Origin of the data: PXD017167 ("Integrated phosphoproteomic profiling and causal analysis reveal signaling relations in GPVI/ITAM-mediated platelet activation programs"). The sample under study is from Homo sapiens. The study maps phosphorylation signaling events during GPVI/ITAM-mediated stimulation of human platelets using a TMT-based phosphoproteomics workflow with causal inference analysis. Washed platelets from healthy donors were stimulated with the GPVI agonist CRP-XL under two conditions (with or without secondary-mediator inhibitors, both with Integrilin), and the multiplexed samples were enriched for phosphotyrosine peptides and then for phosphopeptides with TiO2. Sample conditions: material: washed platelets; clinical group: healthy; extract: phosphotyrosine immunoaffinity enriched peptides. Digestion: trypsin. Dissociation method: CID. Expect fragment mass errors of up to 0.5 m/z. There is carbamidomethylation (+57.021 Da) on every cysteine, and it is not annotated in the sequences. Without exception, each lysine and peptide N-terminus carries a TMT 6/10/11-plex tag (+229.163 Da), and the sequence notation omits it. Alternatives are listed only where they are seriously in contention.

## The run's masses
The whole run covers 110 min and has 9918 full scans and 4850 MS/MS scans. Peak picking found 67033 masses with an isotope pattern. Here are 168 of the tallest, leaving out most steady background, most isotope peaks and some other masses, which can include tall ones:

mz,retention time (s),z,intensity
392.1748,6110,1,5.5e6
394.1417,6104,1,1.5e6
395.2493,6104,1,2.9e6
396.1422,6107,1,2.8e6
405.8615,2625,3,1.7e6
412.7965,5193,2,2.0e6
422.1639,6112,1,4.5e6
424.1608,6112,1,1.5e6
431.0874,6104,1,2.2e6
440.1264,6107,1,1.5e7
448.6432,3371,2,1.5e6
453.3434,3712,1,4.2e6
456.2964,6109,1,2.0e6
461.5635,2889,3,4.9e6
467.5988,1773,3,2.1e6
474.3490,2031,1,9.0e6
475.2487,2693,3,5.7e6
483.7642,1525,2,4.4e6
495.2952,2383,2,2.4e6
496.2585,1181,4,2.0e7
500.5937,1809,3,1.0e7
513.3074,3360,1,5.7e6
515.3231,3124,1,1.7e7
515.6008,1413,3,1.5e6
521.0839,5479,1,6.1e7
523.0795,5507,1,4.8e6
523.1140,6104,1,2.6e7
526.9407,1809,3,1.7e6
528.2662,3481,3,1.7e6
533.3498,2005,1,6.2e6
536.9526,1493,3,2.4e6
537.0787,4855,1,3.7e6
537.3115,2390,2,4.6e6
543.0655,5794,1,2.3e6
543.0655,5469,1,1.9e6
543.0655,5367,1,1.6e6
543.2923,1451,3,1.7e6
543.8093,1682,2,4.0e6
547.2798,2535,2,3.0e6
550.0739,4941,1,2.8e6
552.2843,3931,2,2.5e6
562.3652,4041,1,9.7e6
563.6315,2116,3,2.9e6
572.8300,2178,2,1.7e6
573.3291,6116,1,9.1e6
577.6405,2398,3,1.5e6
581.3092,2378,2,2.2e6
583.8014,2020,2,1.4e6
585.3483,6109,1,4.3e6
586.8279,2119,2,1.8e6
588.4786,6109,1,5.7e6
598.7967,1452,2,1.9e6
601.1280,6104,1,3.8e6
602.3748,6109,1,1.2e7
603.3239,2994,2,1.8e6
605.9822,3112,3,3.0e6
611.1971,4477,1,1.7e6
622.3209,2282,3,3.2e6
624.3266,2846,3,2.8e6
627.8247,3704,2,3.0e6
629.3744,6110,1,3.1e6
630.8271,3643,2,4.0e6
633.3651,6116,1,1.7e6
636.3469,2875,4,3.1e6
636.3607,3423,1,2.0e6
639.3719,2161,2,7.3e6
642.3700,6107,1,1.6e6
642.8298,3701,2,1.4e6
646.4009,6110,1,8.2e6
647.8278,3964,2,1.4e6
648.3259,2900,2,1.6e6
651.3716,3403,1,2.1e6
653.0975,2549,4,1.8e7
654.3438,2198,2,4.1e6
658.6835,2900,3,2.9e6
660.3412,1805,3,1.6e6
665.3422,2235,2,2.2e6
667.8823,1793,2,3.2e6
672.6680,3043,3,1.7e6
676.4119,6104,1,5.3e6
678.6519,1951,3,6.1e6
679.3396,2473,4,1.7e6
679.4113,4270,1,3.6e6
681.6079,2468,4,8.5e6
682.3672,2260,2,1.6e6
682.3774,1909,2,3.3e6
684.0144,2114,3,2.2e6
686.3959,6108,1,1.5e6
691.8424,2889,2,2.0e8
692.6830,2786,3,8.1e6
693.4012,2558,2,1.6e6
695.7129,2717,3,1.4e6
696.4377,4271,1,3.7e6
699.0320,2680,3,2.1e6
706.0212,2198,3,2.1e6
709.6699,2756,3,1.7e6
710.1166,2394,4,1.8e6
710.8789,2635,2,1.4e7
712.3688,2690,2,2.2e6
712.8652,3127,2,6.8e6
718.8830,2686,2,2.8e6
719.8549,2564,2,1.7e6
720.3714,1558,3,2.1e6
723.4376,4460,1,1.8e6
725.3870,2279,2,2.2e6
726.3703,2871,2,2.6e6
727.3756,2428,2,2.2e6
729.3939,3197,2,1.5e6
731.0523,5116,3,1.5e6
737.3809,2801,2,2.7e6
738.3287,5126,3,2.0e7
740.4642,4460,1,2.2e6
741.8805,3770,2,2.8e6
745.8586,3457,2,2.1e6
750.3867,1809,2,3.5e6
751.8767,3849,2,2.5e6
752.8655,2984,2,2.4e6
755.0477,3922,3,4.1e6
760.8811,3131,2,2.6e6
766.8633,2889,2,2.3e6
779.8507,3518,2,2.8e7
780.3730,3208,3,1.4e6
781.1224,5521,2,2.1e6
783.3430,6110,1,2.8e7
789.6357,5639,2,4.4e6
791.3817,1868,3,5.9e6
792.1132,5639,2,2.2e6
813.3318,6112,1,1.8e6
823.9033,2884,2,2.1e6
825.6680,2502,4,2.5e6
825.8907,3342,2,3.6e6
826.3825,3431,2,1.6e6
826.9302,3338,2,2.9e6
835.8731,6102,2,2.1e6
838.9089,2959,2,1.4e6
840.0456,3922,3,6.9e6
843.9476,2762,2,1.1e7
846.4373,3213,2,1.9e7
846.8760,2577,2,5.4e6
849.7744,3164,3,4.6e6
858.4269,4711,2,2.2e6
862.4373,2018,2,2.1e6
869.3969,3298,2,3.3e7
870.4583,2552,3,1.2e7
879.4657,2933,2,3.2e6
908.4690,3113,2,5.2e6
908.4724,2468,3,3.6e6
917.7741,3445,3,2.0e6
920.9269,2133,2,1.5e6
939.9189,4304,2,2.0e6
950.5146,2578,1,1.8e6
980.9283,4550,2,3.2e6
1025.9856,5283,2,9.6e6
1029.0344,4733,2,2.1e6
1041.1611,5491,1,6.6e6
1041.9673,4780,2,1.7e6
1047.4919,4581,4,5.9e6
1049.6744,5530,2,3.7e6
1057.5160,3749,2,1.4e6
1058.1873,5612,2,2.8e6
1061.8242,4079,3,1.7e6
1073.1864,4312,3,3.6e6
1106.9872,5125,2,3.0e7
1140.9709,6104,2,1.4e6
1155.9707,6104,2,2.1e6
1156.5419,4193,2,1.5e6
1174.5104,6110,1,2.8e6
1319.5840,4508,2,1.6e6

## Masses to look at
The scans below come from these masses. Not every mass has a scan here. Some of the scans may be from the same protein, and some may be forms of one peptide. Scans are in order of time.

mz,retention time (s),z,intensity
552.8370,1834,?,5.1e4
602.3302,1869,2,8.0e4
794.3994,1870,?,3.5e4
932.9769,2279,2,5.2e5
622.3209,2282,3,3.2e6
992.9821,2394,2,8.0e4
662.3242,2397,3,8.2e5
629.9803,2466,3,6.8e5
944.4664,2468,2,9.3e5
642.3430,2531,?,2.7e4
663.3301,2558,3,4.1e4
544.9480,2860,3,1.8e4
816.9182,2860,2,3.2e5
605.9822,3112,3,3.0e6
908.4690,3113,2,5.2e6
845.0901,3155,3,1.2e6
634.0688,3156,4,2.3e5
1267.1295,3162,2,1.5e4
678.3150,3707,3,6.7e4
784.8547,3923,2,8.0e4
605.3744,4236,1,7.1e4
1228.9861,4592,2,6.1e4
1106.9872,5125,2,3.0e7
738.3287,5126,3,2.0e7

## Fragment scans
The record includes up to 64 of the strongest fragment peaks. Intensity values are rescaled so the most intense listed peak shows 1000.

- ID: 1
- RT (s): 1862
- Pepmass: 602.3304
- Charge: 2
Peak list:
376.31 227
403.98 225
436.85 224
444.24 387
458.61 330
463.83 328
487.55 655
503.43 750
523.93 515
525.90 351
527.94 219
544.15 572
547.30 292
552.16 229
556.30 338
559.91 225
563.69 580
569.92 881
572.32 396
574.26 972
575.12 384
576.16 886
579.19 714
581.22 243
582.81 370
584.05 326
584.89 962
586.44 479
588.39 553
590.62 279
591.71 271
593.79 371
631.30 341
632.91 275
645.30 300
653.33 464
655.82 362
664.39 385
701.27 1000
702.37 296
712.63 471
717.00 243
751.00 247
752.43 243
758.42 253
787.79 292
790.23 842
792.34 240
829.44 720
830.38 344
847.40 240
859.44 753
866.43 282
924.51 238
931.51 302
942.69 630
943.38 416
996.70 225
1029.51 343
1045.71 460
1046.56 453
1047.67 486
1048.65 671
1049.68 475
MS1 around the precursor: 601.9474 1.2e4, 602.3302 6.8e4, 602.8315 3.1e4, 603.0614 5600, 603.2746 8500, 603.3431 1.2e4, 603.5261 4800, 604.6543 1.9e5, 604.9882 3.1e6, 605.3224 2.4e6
Candidate sequences: {"DVQEQLSR": "85%", "something else": "15%"}
Assigned peaks:
b2	444.24
y4	503.43
b3	572.32
b4	701.27
b4 isotope	702.37
b5	829.44
b5 isotope	830.38
y7	859.44
b6-H2O	924.51
b7	1029.51

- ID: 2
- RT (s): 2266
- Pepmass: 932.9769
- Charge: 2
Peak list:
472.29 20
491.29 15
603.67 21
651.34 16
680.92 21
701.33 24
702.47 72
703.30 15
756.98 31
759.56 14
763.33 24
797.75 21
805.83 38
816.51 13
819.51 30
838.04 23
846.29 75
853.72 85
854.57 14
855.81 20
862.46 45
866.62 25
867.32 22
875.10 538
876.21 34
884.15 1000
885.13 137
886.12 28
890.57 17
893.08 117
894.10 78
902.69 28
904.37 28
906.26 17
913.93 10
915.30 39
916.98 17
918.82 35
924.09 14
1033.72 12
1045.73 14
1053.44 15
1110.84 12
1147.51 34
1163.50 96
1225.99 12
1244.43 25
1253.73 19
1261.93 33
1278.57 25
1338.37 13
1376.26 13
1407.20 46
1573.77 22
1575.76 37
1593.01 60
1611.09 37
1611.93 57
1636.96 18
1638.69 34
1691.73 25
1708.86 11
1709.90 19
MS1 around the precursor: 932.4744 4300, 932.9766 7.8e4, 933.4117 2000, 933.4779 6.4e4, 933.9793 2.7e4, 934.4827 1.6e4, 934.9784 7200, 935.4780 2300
Candidate sequences: {"KDTETVY(+79.97)SEVR": "80%", "KDTETVYS(+79.97)EVR": "5%"}
Too few site-determining ions to place the modification firmly.
Assigned peaks, assuming the first:
y4-H2O	472.29
b2	702.47
b2 isotope	703.30
y9	1163.50
y10	1278.57
b9-H2O	1573.77

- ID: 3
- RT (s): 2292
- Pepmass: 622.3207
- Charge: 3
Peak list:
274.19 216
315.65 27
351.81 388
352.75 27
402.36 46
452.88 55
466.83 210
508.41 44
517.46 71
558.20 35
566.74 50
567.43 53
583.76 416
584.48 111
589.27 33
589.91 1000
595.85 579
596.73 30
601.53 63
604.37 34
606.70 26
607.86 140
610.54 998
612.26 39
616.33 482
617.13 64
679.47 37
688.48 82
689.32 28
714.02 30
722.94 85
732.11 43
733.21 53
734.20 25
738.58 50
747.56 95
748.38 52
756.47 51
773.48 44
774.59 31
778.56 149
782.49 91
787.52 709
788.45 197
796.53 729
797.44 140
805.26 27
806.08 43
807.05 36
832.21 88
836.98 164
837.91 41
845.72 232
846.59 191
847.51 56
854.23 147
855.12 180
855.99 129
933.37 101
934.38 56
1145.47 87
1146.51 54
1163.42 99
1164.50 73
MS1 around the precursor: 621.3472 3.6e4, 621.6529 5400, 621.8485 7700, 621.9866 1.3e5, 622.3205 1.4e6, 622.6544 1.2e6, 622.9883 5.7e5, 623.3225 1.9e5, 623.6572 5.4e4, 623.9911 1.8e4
Candidate sequences: {"KDTETVY(+79.97)SEVR": "95%"}
Assigned peaks:
y2	274.19
b2++	351.81
b3++	402.36
b4++	466.83
b5++	517.46
b6++	566.74
prec-H2O+++	616.33
b7++	688.48
b8-H2O++	722.94
b8++	732.11
y5	733.21
y5 isotope	734.20
b9-H2O++	787.52
b9++	796.53
y6	832.21
b10-H2O++	836.98
b10++	845.72
y7	933.37
y7 isotope	934.38
y9-H2O	1145.47
y9-H2O isotope	1146.51
y9	1163.42
y9 isotope	1164.50

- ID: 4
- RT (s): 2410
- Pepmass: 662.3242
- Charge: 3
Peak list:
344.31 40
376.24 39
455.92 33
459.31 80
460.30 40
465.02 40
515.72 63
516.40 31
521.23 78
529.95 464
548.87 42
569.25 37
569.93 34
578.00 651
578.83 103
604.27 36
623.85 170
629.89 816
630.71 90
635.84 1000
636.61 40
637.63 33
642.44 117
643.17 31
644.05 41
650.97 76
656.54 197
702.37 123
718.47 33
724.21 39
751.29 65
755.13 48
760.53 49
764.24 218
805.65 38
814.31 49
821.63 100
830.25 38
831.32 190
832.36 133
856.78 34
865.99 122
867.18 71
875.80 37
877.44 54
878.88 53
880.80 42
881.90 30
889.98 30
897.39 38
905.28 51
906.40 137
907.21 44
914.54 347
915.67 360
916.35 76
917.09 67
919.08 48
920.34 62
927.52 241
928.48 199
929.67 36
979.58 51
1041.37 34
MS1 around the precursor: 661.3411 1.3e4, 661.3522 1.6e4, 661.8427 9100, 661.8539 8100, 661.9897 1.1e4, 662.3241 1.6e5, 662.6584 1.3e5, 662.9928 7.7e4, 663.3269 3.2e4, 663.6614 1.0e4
Candidate sequences: {"NDY(+79.97)EARPQYYK": "99%"}
Assigned peaks:
b1	344.31
y1	376.24
b2	459.31
b6++	529.95
y7++	578.00
b8++ or y8++	642.44
prec-H2O+++	656.54
y3	702.37
y9++	764.24
b4-NH3	814.31
y10++	821.63
b4	831.32
y5	927.52

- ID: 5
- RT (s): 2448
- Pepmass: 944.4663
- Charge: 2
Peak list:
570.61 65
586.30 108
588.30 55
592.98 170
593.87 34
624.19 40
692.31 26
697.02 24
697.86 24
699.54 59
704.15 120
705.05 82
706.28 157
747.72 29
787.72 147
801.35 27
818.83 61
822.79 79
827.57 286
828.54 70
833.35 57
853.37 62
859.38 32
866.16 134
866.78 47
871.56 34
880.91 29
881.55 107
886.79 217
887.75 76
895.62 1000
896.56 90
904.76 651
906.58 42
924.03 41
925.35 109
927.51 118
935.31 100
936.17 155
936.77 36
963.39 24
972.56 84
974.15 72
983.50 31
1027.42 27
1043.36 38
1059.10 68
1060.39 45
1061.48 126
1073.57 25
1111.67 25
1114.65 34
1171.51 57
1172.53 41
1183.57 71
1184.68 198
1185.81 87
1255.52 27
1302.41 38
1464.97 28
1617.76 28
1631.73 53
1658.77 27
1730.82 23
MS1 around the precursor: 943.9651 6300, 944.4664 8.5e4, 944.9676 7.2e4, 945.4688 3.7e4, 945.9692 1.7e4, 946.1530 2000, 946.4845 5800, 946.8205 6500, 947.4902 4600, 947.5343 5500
Candidate sequences: {"NQNIQKPEY(+79.97)SE": "65%", "NQNIQKPEYS(+79.97)E": "25%"}
Too few site-determining ions to place the modification firmly.
Assigned peaks, assuming the first:
b3	586.30
b6++	592.98
y5	704.15
b5 or b9++	827.57
prec-H2O++	935.31
y6-H2O	1043.36
y6	1061.48
y7-H2O	1171.51
b6	1184.68
b6 isotope	1185.81

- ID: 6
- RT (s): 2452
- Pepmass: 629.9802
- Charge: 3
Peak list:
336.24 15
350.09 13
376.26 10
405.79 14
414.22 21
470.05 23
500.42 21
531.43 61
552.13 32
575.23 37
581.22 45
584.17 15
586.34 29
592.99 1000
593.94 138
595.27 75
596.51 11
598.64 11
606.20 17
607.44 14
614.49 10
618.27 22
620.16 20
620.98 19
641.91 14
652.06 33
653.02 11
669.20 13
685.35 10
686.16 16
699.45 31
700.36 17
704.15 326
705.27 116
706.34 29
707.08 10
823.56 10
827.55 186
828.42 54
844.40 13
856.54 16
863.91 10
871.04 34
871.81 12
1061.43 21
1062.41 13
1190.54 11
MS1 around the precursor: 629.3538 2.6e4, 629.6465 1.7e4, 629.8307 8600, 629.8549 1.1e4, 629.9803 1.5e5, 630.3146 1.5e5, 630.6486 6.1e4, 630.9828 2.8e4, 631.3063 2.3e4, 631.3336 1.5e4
Candidate sequences: {"NQNIQKPEY(+79.97)SE": "90%", "NQNIQKPEYS(+79.97)E": "10%"}
Too few site-determining ions to place the modification firmly.
Assigned peaks, assuming the first:
b5++	414.22
y6++	531.43
b3	586.34
b6++	592.99
y7++	595.27
y8++	652.06
b4	699.45
b4 isotope	700.36
y5	704.15
y5 isotope	705.27
b5 or b9++	827.55
b10++	871.04
y6	1061.43
y6 isotope	1062.41

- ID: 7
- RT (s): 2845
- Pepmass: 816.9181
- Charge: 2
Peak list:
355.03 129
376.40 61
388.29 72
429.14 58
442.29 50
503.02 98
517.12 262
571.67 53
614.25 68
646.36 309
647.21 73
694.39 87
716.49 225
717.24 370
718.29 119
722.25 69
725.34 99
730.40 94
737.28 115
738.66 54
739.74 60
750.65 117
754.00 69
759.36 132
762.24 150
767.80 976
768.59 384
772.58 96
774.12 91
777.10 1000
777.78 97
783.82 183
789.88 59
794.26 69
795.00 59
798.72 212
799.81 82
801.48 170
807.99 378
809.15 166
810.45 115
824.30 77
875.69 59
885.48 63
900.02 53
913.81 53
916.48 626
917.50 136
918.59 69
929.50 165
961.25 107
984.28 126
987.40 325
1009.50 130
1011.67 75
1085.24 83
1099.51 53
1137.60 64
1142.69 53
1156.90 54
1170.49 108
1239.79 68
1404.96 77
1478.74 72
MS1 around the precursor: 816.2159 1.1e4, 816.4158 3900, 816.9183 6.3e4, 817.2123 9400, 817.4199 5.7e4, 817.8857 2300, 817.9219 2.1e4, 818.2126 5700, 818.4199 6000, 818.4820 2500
Candidate sequences: {"SAEEAPLY(+79.97)SK": "95%"}
Assigned peaks:
y1	376.40
b2	388.29
b3	517.12
y8-H2O++	614.25
b4	646.36
b4 isotope	647.21
b5	717.24
b5 isotope	718.29
prec-H2O++	807.99
y5	916.48
y5 isotope	917.50
y6	987.40
y7-NH3	1099.51
b8	1170.49

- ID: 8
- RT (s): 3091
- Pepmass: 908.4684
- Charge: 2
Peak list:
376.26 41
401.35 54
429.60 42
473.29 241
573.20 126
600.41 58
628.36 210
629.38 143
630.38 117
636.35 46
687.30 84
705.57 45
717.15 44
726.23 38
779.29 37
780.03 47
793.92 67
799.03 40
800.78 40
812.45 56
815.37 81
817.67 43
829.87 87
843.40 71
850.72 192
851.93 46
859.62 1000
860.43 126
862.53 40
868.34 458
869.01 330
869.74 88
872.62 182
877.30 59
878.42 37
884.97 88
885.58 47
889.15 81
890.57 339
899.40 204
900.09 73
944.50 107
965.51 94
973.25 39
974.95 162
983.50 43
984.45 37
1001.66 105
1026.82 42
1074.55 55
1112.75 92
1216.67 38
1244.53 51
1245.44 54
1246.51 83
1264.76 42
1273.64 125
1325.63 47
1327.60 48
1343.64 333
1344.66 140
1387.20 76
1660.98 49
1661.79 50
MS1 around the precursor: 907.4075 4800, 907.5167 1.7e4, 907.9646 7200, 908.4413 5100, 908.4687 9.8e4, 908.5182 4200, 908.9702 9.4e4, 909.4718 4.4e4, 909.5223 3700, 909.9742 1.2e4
Candidate sequences: {"AELGSQEGY(+79.97)VPK": "99%"}
Assigned peaks:
y1	376.26
y2	473.29
b4	600.41
y9-H2O++	628.36
b5	687.30
y4 or b6	815.37
y5	872.62
prec-H2O++	899.40
b7	944.50
y6 or b8	1001.66
b9	1244.53
y9	1273.64
b10-H2O	1325.63
b10	1343.64
b10 isotope	1344.66

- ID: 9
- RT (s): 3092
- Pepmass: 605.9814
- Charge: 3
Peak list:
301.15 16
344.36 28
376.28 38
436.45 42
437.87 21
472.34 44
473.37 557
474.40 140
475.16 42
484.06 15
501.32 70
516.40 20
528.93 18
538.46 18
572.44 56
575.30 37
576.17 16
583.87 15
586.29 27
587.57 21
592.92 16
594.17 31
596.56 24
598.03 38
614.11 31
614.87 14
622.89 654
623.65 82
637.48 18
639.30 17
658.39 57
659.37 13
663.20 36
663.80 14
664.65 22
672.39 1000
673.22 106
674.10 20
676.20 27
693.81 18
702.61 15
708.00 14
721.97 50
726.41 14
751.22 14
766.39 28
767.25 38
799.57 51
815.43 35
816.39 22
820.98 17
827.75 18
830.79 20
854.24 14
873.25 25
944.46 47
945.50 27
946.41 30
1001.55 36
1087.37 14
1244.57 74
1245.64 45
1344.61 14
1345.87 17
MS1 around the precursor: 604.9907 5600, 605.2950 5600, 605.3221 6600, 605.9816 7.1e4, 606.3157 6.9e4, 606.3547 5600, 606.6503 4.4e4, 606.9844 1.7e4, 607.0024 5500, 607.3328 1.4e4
The same neutral mass as scan 8, in a different charge state and at about the same time. The peaks in common include that scan's b7, b9, y1 and y2.
Candidate sequences: {"AELGSQEGY(+79.97)VPK": "99%"}
Assigned peaks:
y1	376.28
y2	473.37
y2 isotope	474.40
y3	572.44
b9++	622.89
b10++	672.39
b7	944.46
b7 isotope	945.50
b9	1244.57
b9 isotope	1245.64

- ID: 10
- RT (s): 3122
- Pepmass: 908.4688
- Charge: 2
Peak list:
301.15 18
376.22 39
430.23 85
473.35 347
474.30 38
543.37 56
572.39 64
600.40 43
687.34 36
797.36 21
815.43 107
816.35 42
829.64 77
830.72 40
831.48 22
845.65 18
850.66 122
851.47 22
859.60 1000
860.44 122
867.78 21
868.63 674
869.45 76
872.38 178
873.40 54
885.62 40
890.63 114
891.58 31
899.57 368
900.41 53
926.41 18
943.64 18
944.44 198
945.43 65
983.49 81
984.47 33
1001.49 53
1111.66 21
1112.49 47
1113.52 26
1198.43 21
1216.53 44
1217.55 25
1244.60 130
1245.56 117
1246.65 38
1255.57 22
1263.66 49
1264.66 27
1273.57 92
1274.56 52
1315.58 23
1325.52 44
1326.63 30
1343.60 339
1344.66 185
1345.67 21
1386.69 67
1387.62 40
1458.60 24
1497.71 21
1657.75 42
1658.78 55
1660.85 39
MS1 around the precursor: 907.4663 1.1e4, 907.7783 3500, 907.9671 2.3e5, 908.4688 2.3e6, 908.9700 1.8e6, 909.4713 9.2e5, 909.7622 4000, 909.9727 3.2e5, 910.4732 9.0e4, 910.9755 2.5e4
Same neutral mass as scan 9, at another charge and at about the same time. Recurring here: that scan's b7, b9, y1 and y2.
Candidate sequences: {"AELGSQEGY(+79.97)VPK": "99%"}
Assigned peaks:
b1	301.15
y1	376.22
b2	430.23
y2	473.35
y2 isotope	474.30
b3	543.37
b4	600.40
b5	687.34
y4 or b6	815.43
y5	872.38
y5 isotope	873.40
prec-H2O++	899.57
b7-H2O	926.41
b7	944.44
b7 isotope	945.43
b8-H2O or y6-H2O	983.49
y7-H2O	1111.66
y7-NH3	1112.49
y7-NH3 isotope	1113.52
b9	1244.60
b9 isotope	1245.56
y9-H2O	1255.57
y9	1273.57
y9 isotope	1274.56
a10	1315.58
b10-H2O	1325.52
b10	1343.60
b10 isotope	1344.66
y10	1386.69
y10 isotope	1387.62
y11-H2O	1497.71

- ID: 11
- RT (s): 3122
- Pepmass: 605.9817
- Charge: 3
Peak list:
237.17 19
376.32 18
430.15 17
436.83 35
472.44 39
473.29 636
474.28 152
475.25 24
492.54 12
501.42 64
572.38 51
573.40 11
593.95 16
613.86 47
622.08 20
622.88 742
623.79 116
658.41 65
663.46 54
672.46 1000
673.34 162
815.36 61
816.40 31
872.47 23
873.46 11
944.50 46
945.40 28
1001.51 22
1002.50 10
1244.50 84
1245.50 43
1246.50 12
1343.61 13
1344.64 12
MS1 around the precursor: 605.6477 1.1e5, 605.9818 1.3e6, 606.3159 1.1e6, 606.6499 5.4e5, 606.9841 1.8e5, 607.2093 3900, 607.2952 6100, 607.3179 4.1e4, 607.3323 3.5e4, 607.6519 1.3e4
Same neutral mass as scan 10, at another charge and at about the same time. Shared peaks include that scan's b7, b9, b10, y2 and y5.
Candidate sequences: {"AELGSQEGY(+79.97)VPK": "99%"}
Assigned peaks:
y5++	436.83
y2	473.29
y2 isotope	474.28
y3	572.38
y3 isotope	573.40
b9-H2O++	613.86
b9++	622.88
b10-H2O++	663.46
b10++	672.46
y5	872.47
y5 isotope	873.46
b7	944.50
b7 isotope	945.40
b9	1244.50
b9 isotope	1245.50
b10	1343.61
b10 isotope	1344.64

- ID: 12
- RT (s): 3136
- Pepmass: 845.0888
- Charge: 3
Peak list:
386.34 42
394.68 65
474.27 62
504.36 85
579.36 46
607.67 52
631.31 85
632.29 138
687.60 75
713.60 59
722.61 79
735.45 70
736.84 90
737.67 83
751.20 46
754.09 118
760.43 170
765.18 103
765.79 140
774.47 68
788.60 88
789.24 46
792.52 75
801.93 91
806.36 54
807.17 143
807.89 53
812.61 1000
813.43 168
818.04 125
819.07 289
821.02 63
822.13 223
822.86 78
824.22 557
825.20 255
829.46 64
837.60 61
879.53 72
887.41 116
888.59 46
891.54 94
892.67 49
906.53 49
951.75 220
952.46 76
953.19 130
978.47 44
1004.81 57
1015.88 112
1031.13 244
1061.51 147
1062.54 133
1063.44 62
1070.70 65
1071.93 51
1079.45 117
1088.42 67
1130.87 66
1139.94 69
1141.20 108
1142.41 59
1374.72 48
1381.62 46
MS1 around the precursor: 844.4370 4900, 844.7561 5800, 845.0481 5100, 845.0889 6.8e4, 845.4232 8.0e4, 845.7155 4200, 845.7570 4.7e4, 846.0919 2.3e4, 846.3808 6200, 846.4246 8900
Candidate sequences: {"EDSARVY(+79.97)ENVGLMQQQK": "99%"}
Assigned peaks:
b5++	394.68
b2	474.27
y2	504.36
b4 or y3	632.29
b10++	736.84
y4	760.43
b11++	765.79
b12-H2O++	812.61
b12++	822.13
y11++	824.22
b6 or b13++	887.41
y5	891.54
y5 isotope	892.67
y13++ or b14++	951.75
b15++	1015.88
y7	1061.51

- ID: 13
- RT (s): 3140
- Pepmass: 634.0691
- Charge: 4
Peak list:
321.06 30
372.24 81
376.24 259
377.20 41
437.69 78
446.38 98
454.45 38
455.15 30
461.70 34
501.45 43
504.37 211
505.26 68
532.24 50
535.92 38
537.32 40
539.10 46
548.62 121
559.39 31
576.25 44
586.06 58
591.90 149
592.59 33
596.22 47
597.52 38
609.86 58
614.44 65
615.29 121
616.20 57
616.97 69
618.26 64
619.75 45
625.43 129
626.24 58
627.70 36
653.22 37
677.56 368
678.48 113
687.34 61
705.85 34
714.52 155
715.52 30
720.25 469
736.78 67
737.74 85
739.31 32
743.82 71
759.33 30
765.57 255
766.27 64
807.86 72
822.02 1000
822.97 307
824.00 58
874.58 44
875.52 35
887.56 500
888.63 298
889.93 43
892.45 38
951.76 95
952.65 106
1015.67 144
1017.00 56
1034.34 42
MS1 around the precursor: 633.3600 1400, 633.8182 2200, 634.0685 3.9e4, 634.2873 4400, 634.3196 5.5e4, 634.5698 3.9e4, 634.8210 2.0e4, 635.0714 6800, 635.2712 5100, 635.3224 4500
The same neutral mass as scan 12, in a different charge state and at about the same time. The peaks in common include that scan's b11++, b12++, b15++ and y2.
Candidate sequences: {"EDSARVY(+79.97)ENVGLMQQQK": "98%"}
Assigned peaks:
y1	376.24
y1 isotope	377.20
y5++ or a2	446.38
y2	504.37
y2 isotope	505.26
y3-NH3 or b4-NH3	615.29
b11++	765.57
b12++	822.02
b6 or b13++	887.56
y13++ or b14++	951.76
b15++	1015.67

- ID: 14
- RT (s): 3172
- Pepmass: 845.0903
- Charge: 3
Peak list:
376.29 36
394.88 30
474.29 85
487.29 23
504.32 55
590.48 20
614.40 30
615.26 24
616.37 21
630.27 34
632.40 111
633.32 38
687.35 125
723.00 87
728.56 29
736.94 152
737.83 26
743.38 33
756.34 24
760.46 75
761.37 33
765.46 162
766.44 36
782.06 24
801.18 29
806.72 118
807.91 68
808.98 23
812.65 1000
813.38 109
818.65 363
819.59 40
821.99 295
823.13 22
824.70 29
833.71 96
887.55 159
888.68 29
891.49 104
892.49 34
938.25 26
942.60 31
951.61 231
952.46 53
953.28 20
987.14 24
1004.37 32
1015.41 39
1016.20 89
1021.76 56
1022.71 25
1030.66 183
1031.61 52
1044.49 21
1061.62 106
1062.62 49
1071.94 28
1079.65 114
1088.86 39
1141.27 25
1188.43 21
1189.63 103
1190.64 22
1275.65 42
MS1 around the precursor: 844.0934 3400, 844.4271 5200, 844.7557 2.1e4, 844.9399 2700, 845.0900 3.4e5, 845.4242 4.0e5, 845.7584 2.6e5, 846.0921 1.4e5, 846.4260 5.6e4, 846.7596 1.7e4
Same neutral mass as scan 13, at another charge. Shared peaks include scan 13's b11++, b12++, y1 and y2.
Candidate sequences: {"EDSARVY(+79.97)ENVGLMQQQK": "99%"}
Assigned peaks:
y1	376.29
b2	474.29
y2-NH3	487.29
y2	504.32
b8++	630.27
y3	632.40
y3 isotope	633.32
b9++	687.35
b10++	736.94
y4	760.46
y4 isotope	761.37
b11++	765.46
b12-NH3++ or b12-H2O++	813.38
b12++	821.99
b6 or b13++	887.55
y5	891.49
y5 isotope	892.49
y13++ or b14++	951.61
y14++	987.14
y15++	1030.66
y7	1061.62
y7 isotope	1062.62
b16++	1079.65

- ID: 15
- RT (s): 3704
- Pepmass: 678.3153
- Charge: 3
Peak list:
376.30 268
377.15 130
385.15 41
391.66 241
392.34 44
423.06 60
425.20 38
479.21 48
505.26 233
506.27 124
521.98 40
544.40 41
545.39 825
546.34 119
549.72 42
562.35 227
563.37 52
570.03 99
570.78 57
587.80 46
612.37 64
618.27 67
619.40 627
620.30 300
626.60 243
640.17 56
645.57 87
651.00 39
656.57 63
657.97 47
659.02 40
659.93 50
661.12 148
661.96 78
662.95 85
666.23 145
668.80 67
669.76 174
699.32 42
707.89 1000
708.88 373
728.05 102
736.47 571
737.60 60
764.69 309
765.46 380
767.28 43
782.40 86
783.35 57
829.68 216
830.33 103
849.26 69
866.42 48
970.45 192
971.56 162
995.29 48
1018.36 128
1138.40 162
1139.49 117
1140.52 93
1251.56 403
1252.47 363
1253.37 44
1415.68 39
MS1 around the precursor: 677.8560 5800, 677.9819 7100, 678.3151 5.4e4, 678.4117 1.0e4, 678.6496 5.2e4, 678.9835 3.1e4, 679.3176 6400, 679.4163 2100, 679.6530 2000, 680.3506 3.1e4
Candidate sequences: {"NTGDY(+79.97)YDLYGGEK": "55%", "NTGDYY(+79.97)DLYGGEK": "45%"}
Too few site-determining ions to place the modification firmly.
Assigned peaks, assuming the first:
y1	376.30
y5++	391.66
y2	505.26
y3-H2O	544.40
y3	562.35
y3 isotope	563.37
b7++	570.03
y8++	587.80
y4	619.40
y4 isotope	620.30
b8++	626.60
b9++	707.89
b10++	736.47
b11++	764.69
y5	782.40
b12++	829.68
b7	1138.40
b7 isotope	1139.49
b8	1251.56
b8 isotope	1252.47

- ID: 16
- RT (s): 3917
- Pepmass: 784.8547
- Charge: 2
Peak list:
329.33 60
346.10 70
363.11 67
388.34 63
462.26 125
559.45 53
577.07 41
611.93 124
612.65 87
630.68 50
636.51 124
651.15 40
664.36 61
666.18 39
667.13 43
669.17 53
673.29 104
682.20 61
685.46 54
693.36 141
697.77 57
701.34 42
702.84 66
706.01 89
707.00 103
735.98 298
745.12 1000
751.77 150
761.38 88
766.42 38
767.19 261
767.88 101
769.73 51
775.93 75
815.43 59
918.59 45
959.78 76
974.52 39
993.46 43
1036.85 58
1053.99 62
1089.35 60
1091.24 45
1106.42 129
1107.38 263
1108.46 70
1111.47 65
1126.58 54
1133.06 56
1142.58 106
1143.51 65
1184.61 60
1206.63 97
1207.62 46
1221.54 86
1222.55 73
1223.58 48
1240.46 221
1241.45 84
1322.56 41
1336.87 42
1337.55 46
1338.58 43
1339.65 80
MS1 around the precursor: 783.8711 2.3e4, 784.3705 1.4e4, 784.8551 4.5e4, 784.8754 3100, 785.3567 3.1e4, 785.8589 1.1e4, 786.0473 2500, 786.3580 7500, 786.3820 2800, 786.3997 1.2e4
Candidate sequences: {"VGFY(+79.97)ESDVMGR": "99%"}
Assigned peaks:
b1	329.33
y3-NH3	346.10
y3	363.11
y4	462.26
y10-H2O++	611.93
y6	664.36
prec-H2O++	775.93
b6-H2O	974.52
b7-H2O	1089.35
b7	1107.38
b7 isotope	1108.46
b8	1206.63
b8 isotope	1207.62
y10	1240.46
y10 isotope	1241.45
b9	1337.55
b9 isotope	1338.58

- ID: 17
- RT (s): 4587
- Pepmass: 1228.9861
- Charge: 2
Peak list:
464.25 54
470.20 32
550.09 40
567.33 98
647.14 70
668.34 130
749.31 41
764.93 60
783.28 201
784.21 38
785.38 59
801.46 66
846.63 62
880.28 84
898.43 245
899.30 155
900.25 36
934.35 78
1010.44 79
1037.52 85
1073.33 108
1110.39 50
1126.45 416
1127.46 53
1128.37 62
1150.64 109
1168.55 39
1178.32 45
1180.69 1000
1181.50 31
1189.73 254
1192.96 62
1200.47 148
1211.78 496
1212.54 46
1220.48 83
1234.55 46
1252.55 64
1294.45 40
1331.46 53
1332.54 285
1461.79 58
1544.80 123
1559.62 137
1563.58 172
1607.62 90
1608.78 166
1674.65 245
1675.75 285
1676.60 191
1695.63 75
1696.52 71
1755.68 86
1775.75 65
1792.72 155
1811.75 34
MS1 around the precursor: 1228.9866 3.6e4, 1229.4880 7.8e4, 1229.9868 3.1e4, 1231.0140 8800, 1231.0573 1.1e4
Candidate sequences: {"SMGYDDLDYGMMSDY(+79.97)GTAR": "40%", "SMGYDDLDYGMMS(+79.97)DYGTAR": "25%", "SMGYDDLDYGMMSDYGT(+79.97)AR": "15%", "SMGYDDLDY(+79.97)GMMSDYGTAR": "5%"}
Too few site-determining ions to place the modification firmly.
Assigned peaks, assuming the first:
y5	647.14
b4	668.34
b5	783.28
b5 isotope	784.21
b6-H2O	880.28
b6	898.43
b6 isotope	899.30
b8	1126.45
b8 isotope	1127.46
y10	1168.55
y11	1331.46
y13	1559.62
b12	1608.78
y14	1674.65
y14 isotope	1675.75
b13	1695.63
b13 isotope	1696.52
b14-H2O	1792.72

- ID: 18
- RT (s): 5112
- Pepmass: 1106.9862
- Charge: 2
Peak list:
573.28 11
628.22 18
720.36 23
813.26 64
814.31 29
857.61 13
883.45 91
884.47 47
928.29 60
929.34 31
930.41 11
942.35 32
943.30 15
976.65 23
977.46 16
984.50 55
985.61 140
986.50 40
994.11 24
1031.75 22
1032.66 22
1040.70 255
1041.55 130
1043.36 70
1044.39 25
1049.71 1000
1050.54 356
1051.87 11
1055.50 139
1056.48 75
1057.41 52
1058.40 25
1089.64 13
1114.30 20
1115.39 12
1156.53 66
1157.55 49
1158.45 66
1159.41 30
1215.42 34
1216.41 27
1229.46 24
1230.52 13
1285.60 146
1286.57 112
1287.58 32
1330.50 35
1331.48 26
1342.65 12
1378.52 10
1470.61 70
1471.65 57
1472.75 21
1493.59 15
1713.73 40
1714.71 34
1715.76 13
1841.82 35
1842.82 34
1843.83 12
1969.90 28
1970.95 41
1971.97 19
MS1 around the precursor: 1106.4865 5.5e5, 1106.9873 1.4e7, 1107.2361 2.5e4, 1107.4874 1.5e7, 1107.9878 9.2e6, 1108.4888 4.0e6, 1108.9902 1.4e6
Candidate sequences: {"LDDFYTATEGQY(+79.97)QQQP": "99%"}
Assigned peaks:
b3	573.28
b4	720.36
b5	883.45
b5 isotope	884.47
y7	928.29
y7 isotope	929.34
b6	984.50
b7	1055.50
b7 isotope	1056.48
b8	1156.53
b8 isotope	1157.55
y9	1158.45
y9 isotope	1159.41
y10	1229.46
y10 isotope	1230.52
b9	1285.60
b9 isotope	1286.57
y11	1330.50
y11 isotope	1331.48
b10	1342.65
b11	1470.61
b11 isotope	1471.65
b12	1713.73
b12 isotope	1714.71
b13	1841.82
b13 isotope	1842.82
b14	1969.90
b14 isotope	1970.95

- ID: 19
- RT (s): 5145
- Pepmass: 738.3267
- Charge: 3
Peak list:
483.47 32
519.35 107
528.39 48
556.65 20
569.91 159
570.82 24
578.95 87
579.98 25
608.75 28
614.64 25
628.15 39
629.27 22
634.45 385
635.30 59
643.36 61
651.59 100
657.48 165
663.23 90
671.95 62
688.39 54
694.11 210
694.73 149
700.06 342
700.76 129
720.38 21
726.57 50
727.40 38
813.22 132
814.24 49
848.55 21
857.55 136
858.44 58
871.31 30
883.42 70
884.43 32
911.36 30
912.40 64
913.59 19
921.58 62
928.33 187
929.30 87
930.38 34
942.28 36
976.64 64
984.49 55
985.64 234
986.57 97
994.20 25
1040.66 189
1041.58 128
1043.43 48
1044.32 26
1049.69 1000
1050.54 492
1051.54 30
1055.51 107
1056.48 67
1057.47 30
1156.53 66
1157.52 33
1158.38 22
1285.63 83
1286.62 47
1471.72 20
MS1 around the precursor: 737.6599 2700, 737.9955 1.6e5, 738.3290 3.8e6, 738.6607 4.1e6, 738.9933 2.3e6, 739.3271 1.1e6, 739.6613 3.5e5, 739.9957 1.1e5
The same neutral mass as scan 18, at another charge. Shared peaks include that scan's b4, b5, b6, b7, b8, b9 and y7.
Candidate sequences: {"LDDFYTATEGQY(+79.97)QQQP": "90%"}
Assigned peaks:
b8-H2O++	569.91
b8++	578.95
b9-H2O++	634.45
b9++	643.36
b10++	671.95
b4	720.38
b12++	857.55
y6	871.31
b5	883.42
b5 isotope	884.43
y7-NH3	911.36
b13-H2O++	912.40
b13++	921.58
y7	928.33
y7 isotope	929.30
b6	984.49
b14++	985.64
b15-H2O++	1040.66
b15++	1049.69
b7	1055.51
b7 isotope	1056.48
b8	1156.53
b8 isotope	1157.52
b9	1285.63
b9 isotope	1286.62

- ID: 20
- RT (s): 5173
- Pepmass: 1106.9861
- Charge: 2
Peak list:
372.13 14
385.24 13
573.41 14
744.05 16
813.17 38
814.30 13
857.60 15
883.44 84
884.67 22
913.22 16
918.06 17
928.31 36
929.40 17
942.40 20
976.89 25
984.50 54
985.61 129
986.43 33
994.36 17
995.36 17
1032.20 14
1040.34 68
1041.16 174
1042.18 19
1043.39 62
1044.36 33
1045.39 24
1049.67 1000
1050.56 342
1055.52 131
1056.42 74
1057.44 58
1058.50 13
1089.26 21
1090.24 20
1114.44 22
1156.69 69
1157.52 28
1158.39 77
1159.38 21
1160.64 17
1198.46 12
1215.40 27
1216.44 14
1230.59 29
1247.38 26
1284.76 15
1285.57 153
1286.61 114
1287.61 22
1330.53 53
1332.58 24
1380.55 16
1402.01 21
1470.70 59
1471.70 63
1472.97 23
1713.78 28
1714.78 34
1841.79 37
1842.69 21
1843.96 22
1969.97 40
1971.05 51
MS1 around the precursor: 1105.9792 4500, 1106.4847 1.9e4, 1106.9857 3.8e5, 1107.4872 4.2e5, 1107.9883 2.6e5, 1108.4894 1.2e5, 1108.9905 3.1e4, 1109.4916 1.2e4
The same precursor as scan 18. Recurring here: that scan's b9, b11, b12, b13, b14, y7, y9 and y11.
Candidate sequences: {"LDDFYTATEGQY(+79.97)QQQP": "99%"}
Assigned peaks:
b5	883.44
y7	928.31
y7 isotope	929.40
b6	984.50
y8-NH3	1040.34
b7	1055.52
b7 isotope	1056.42
b8	1156.69
b8 isotope	1157.52
y9	1158.39
y9 isotope	1159.38
b9	1285.57
b9 isotope	1286.61
y11	1330.53
b11	1470.70
b11 isotope	1471.70
b12	1713.78
b12 isotope	1714.78
b13	1841.79
b13 isotope	1842.69
b14	1969.97
b14 isotope	1971.05

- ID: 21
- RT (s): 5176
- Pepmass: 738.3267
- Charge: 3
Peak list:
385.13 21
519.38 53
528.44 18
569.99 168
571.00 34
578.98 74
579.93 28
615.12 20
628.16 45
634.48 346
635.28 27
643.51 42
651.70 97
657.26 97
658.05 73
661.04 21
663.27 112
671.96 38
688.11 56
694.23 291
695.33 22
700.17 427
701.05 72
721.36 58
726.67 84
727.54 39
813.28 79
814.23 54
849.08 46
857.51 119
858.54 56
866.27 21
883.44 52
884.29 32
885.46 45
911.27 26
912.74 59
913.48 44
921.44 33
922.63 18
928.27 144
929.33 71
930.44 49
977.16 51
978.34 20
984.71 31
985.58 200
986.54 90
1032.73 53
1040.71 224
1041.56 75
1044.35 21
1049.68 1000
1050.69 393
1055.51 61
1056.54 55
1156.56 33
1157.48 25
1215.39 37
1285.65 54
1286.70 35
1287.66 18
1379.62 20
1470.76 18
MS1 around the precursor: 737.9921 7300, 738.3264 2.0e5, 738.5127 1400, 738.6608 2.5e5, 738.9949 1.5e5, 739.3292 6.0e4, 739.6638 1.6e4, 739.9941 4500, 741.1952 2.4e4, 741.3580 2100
Same precursor as scan 19. The peaks in common include scan 19's b9, b9++, b10++, b12++, b13++, b14++, b15++ and y7.
Candidate sequences: {"LDDFYTATEGQY(+79.97)QQQP": "90%"}
Assigned peaks:
b8-H2O++	569.99
b8++	578.98
b9-H2O++	634.48
b9++	643.51
b10-H2O++ or b10-NH3++	663.27
b10++	671.96
b11-H2O++	726.67
b12++	857.51
b5	883.44
b5 isotope	884.29
b13++	921.44
y7	928.27
y7 isotope	929.33
b14++	985.58
b15-H2O++	1040.71
b15++	1049.68
b7	1055.51
b8	1156.56
b8 isotope	1157.48
b9	1285.65
b9 isotope	1286.70
b11	1470.76

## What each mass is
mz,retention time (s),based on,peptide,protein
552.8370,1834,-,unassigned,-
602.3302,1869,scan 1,DVQEQLSR,ROCK2
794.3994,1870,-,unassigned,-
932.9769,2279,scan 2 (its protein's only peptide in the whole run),KDTETVY(+79.97)SEVR (site uncertain),PECAM1 (rests on one peptide)
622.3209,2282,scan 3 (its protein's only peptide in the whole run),KDTETVY(+79.97)SEVR,PECAM1 (rests on one peptide)
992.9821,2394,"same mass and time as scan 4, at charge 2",NDY(+79.97)EARPQYYK,DIAPH1
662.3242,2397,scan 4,NDY(+79.97)EARPQYYK,DIAPH1
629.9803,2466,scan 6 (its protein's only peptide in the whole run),NQNIQKPEY(+79.97)SE (site uncertain),MGME1 (rests on one peptide)
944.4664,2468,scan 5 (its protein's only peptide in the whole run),NQNIQKPEY(+79.97)SE (site uncertain),MGME1 (rests on one peptide)
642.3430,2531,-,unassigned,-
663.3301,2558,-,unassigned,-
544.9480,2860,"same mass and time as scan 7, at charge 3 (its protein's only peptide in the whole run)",SAEEAPLY(+79.97)SK,PTPN18 (rests on one peptide)
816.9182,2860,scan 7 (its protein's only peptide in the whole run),SAEEAPLY(+79.97)SK,PTPN18 (rests on one peptide)
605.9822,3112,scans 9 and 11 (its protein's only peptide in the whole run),AELGSQEGY(+79.97)VPK,GRAP2 (rests on one peptide)
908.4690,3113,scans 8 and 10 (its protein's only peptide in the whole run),AELGSQEGY(+79.97)VPK,GRAP2 (rests on one peptide)
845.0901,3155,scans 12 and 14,EDSARVY(+79.97)ENVGLMQQQK,PTPN11
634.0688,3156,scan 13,EDSARVY(+79.97)ENVGLMQQQK,PTPN11
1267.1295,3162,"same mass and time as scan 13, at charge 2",EDSARVY(+79.97)ENVGLMQQQK,PTPN11
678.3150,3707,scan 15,NTGDY(+79.97)YDLYGGEK (site uncertain),PTPN11
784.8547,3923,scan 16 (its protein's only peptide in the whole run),VGFY(+79.97)ESDVMGR,A2M (rests on one peptide)
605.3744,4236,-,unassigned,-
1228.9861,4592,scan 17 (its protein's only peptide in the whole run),SMGYDDLDYGMMSDY(+79.97)GTAR (site uncertain),CTNND1 (rests on one peptide)
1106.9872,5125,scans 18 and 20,LDDFYTATEGQY(+79.97)QQQP,LYN
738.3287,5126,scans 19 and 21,LDDFYTATEGQY(+79.97)QQQP,LYN

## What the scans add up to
- Scans 12, 13, 14 and 15: 2 peptides of Tyrosine-protein phosphatase non-receptor type 11 (PTPN11, Q06124). These scans cover residues 58-70 and 574-590 of its 593 residues.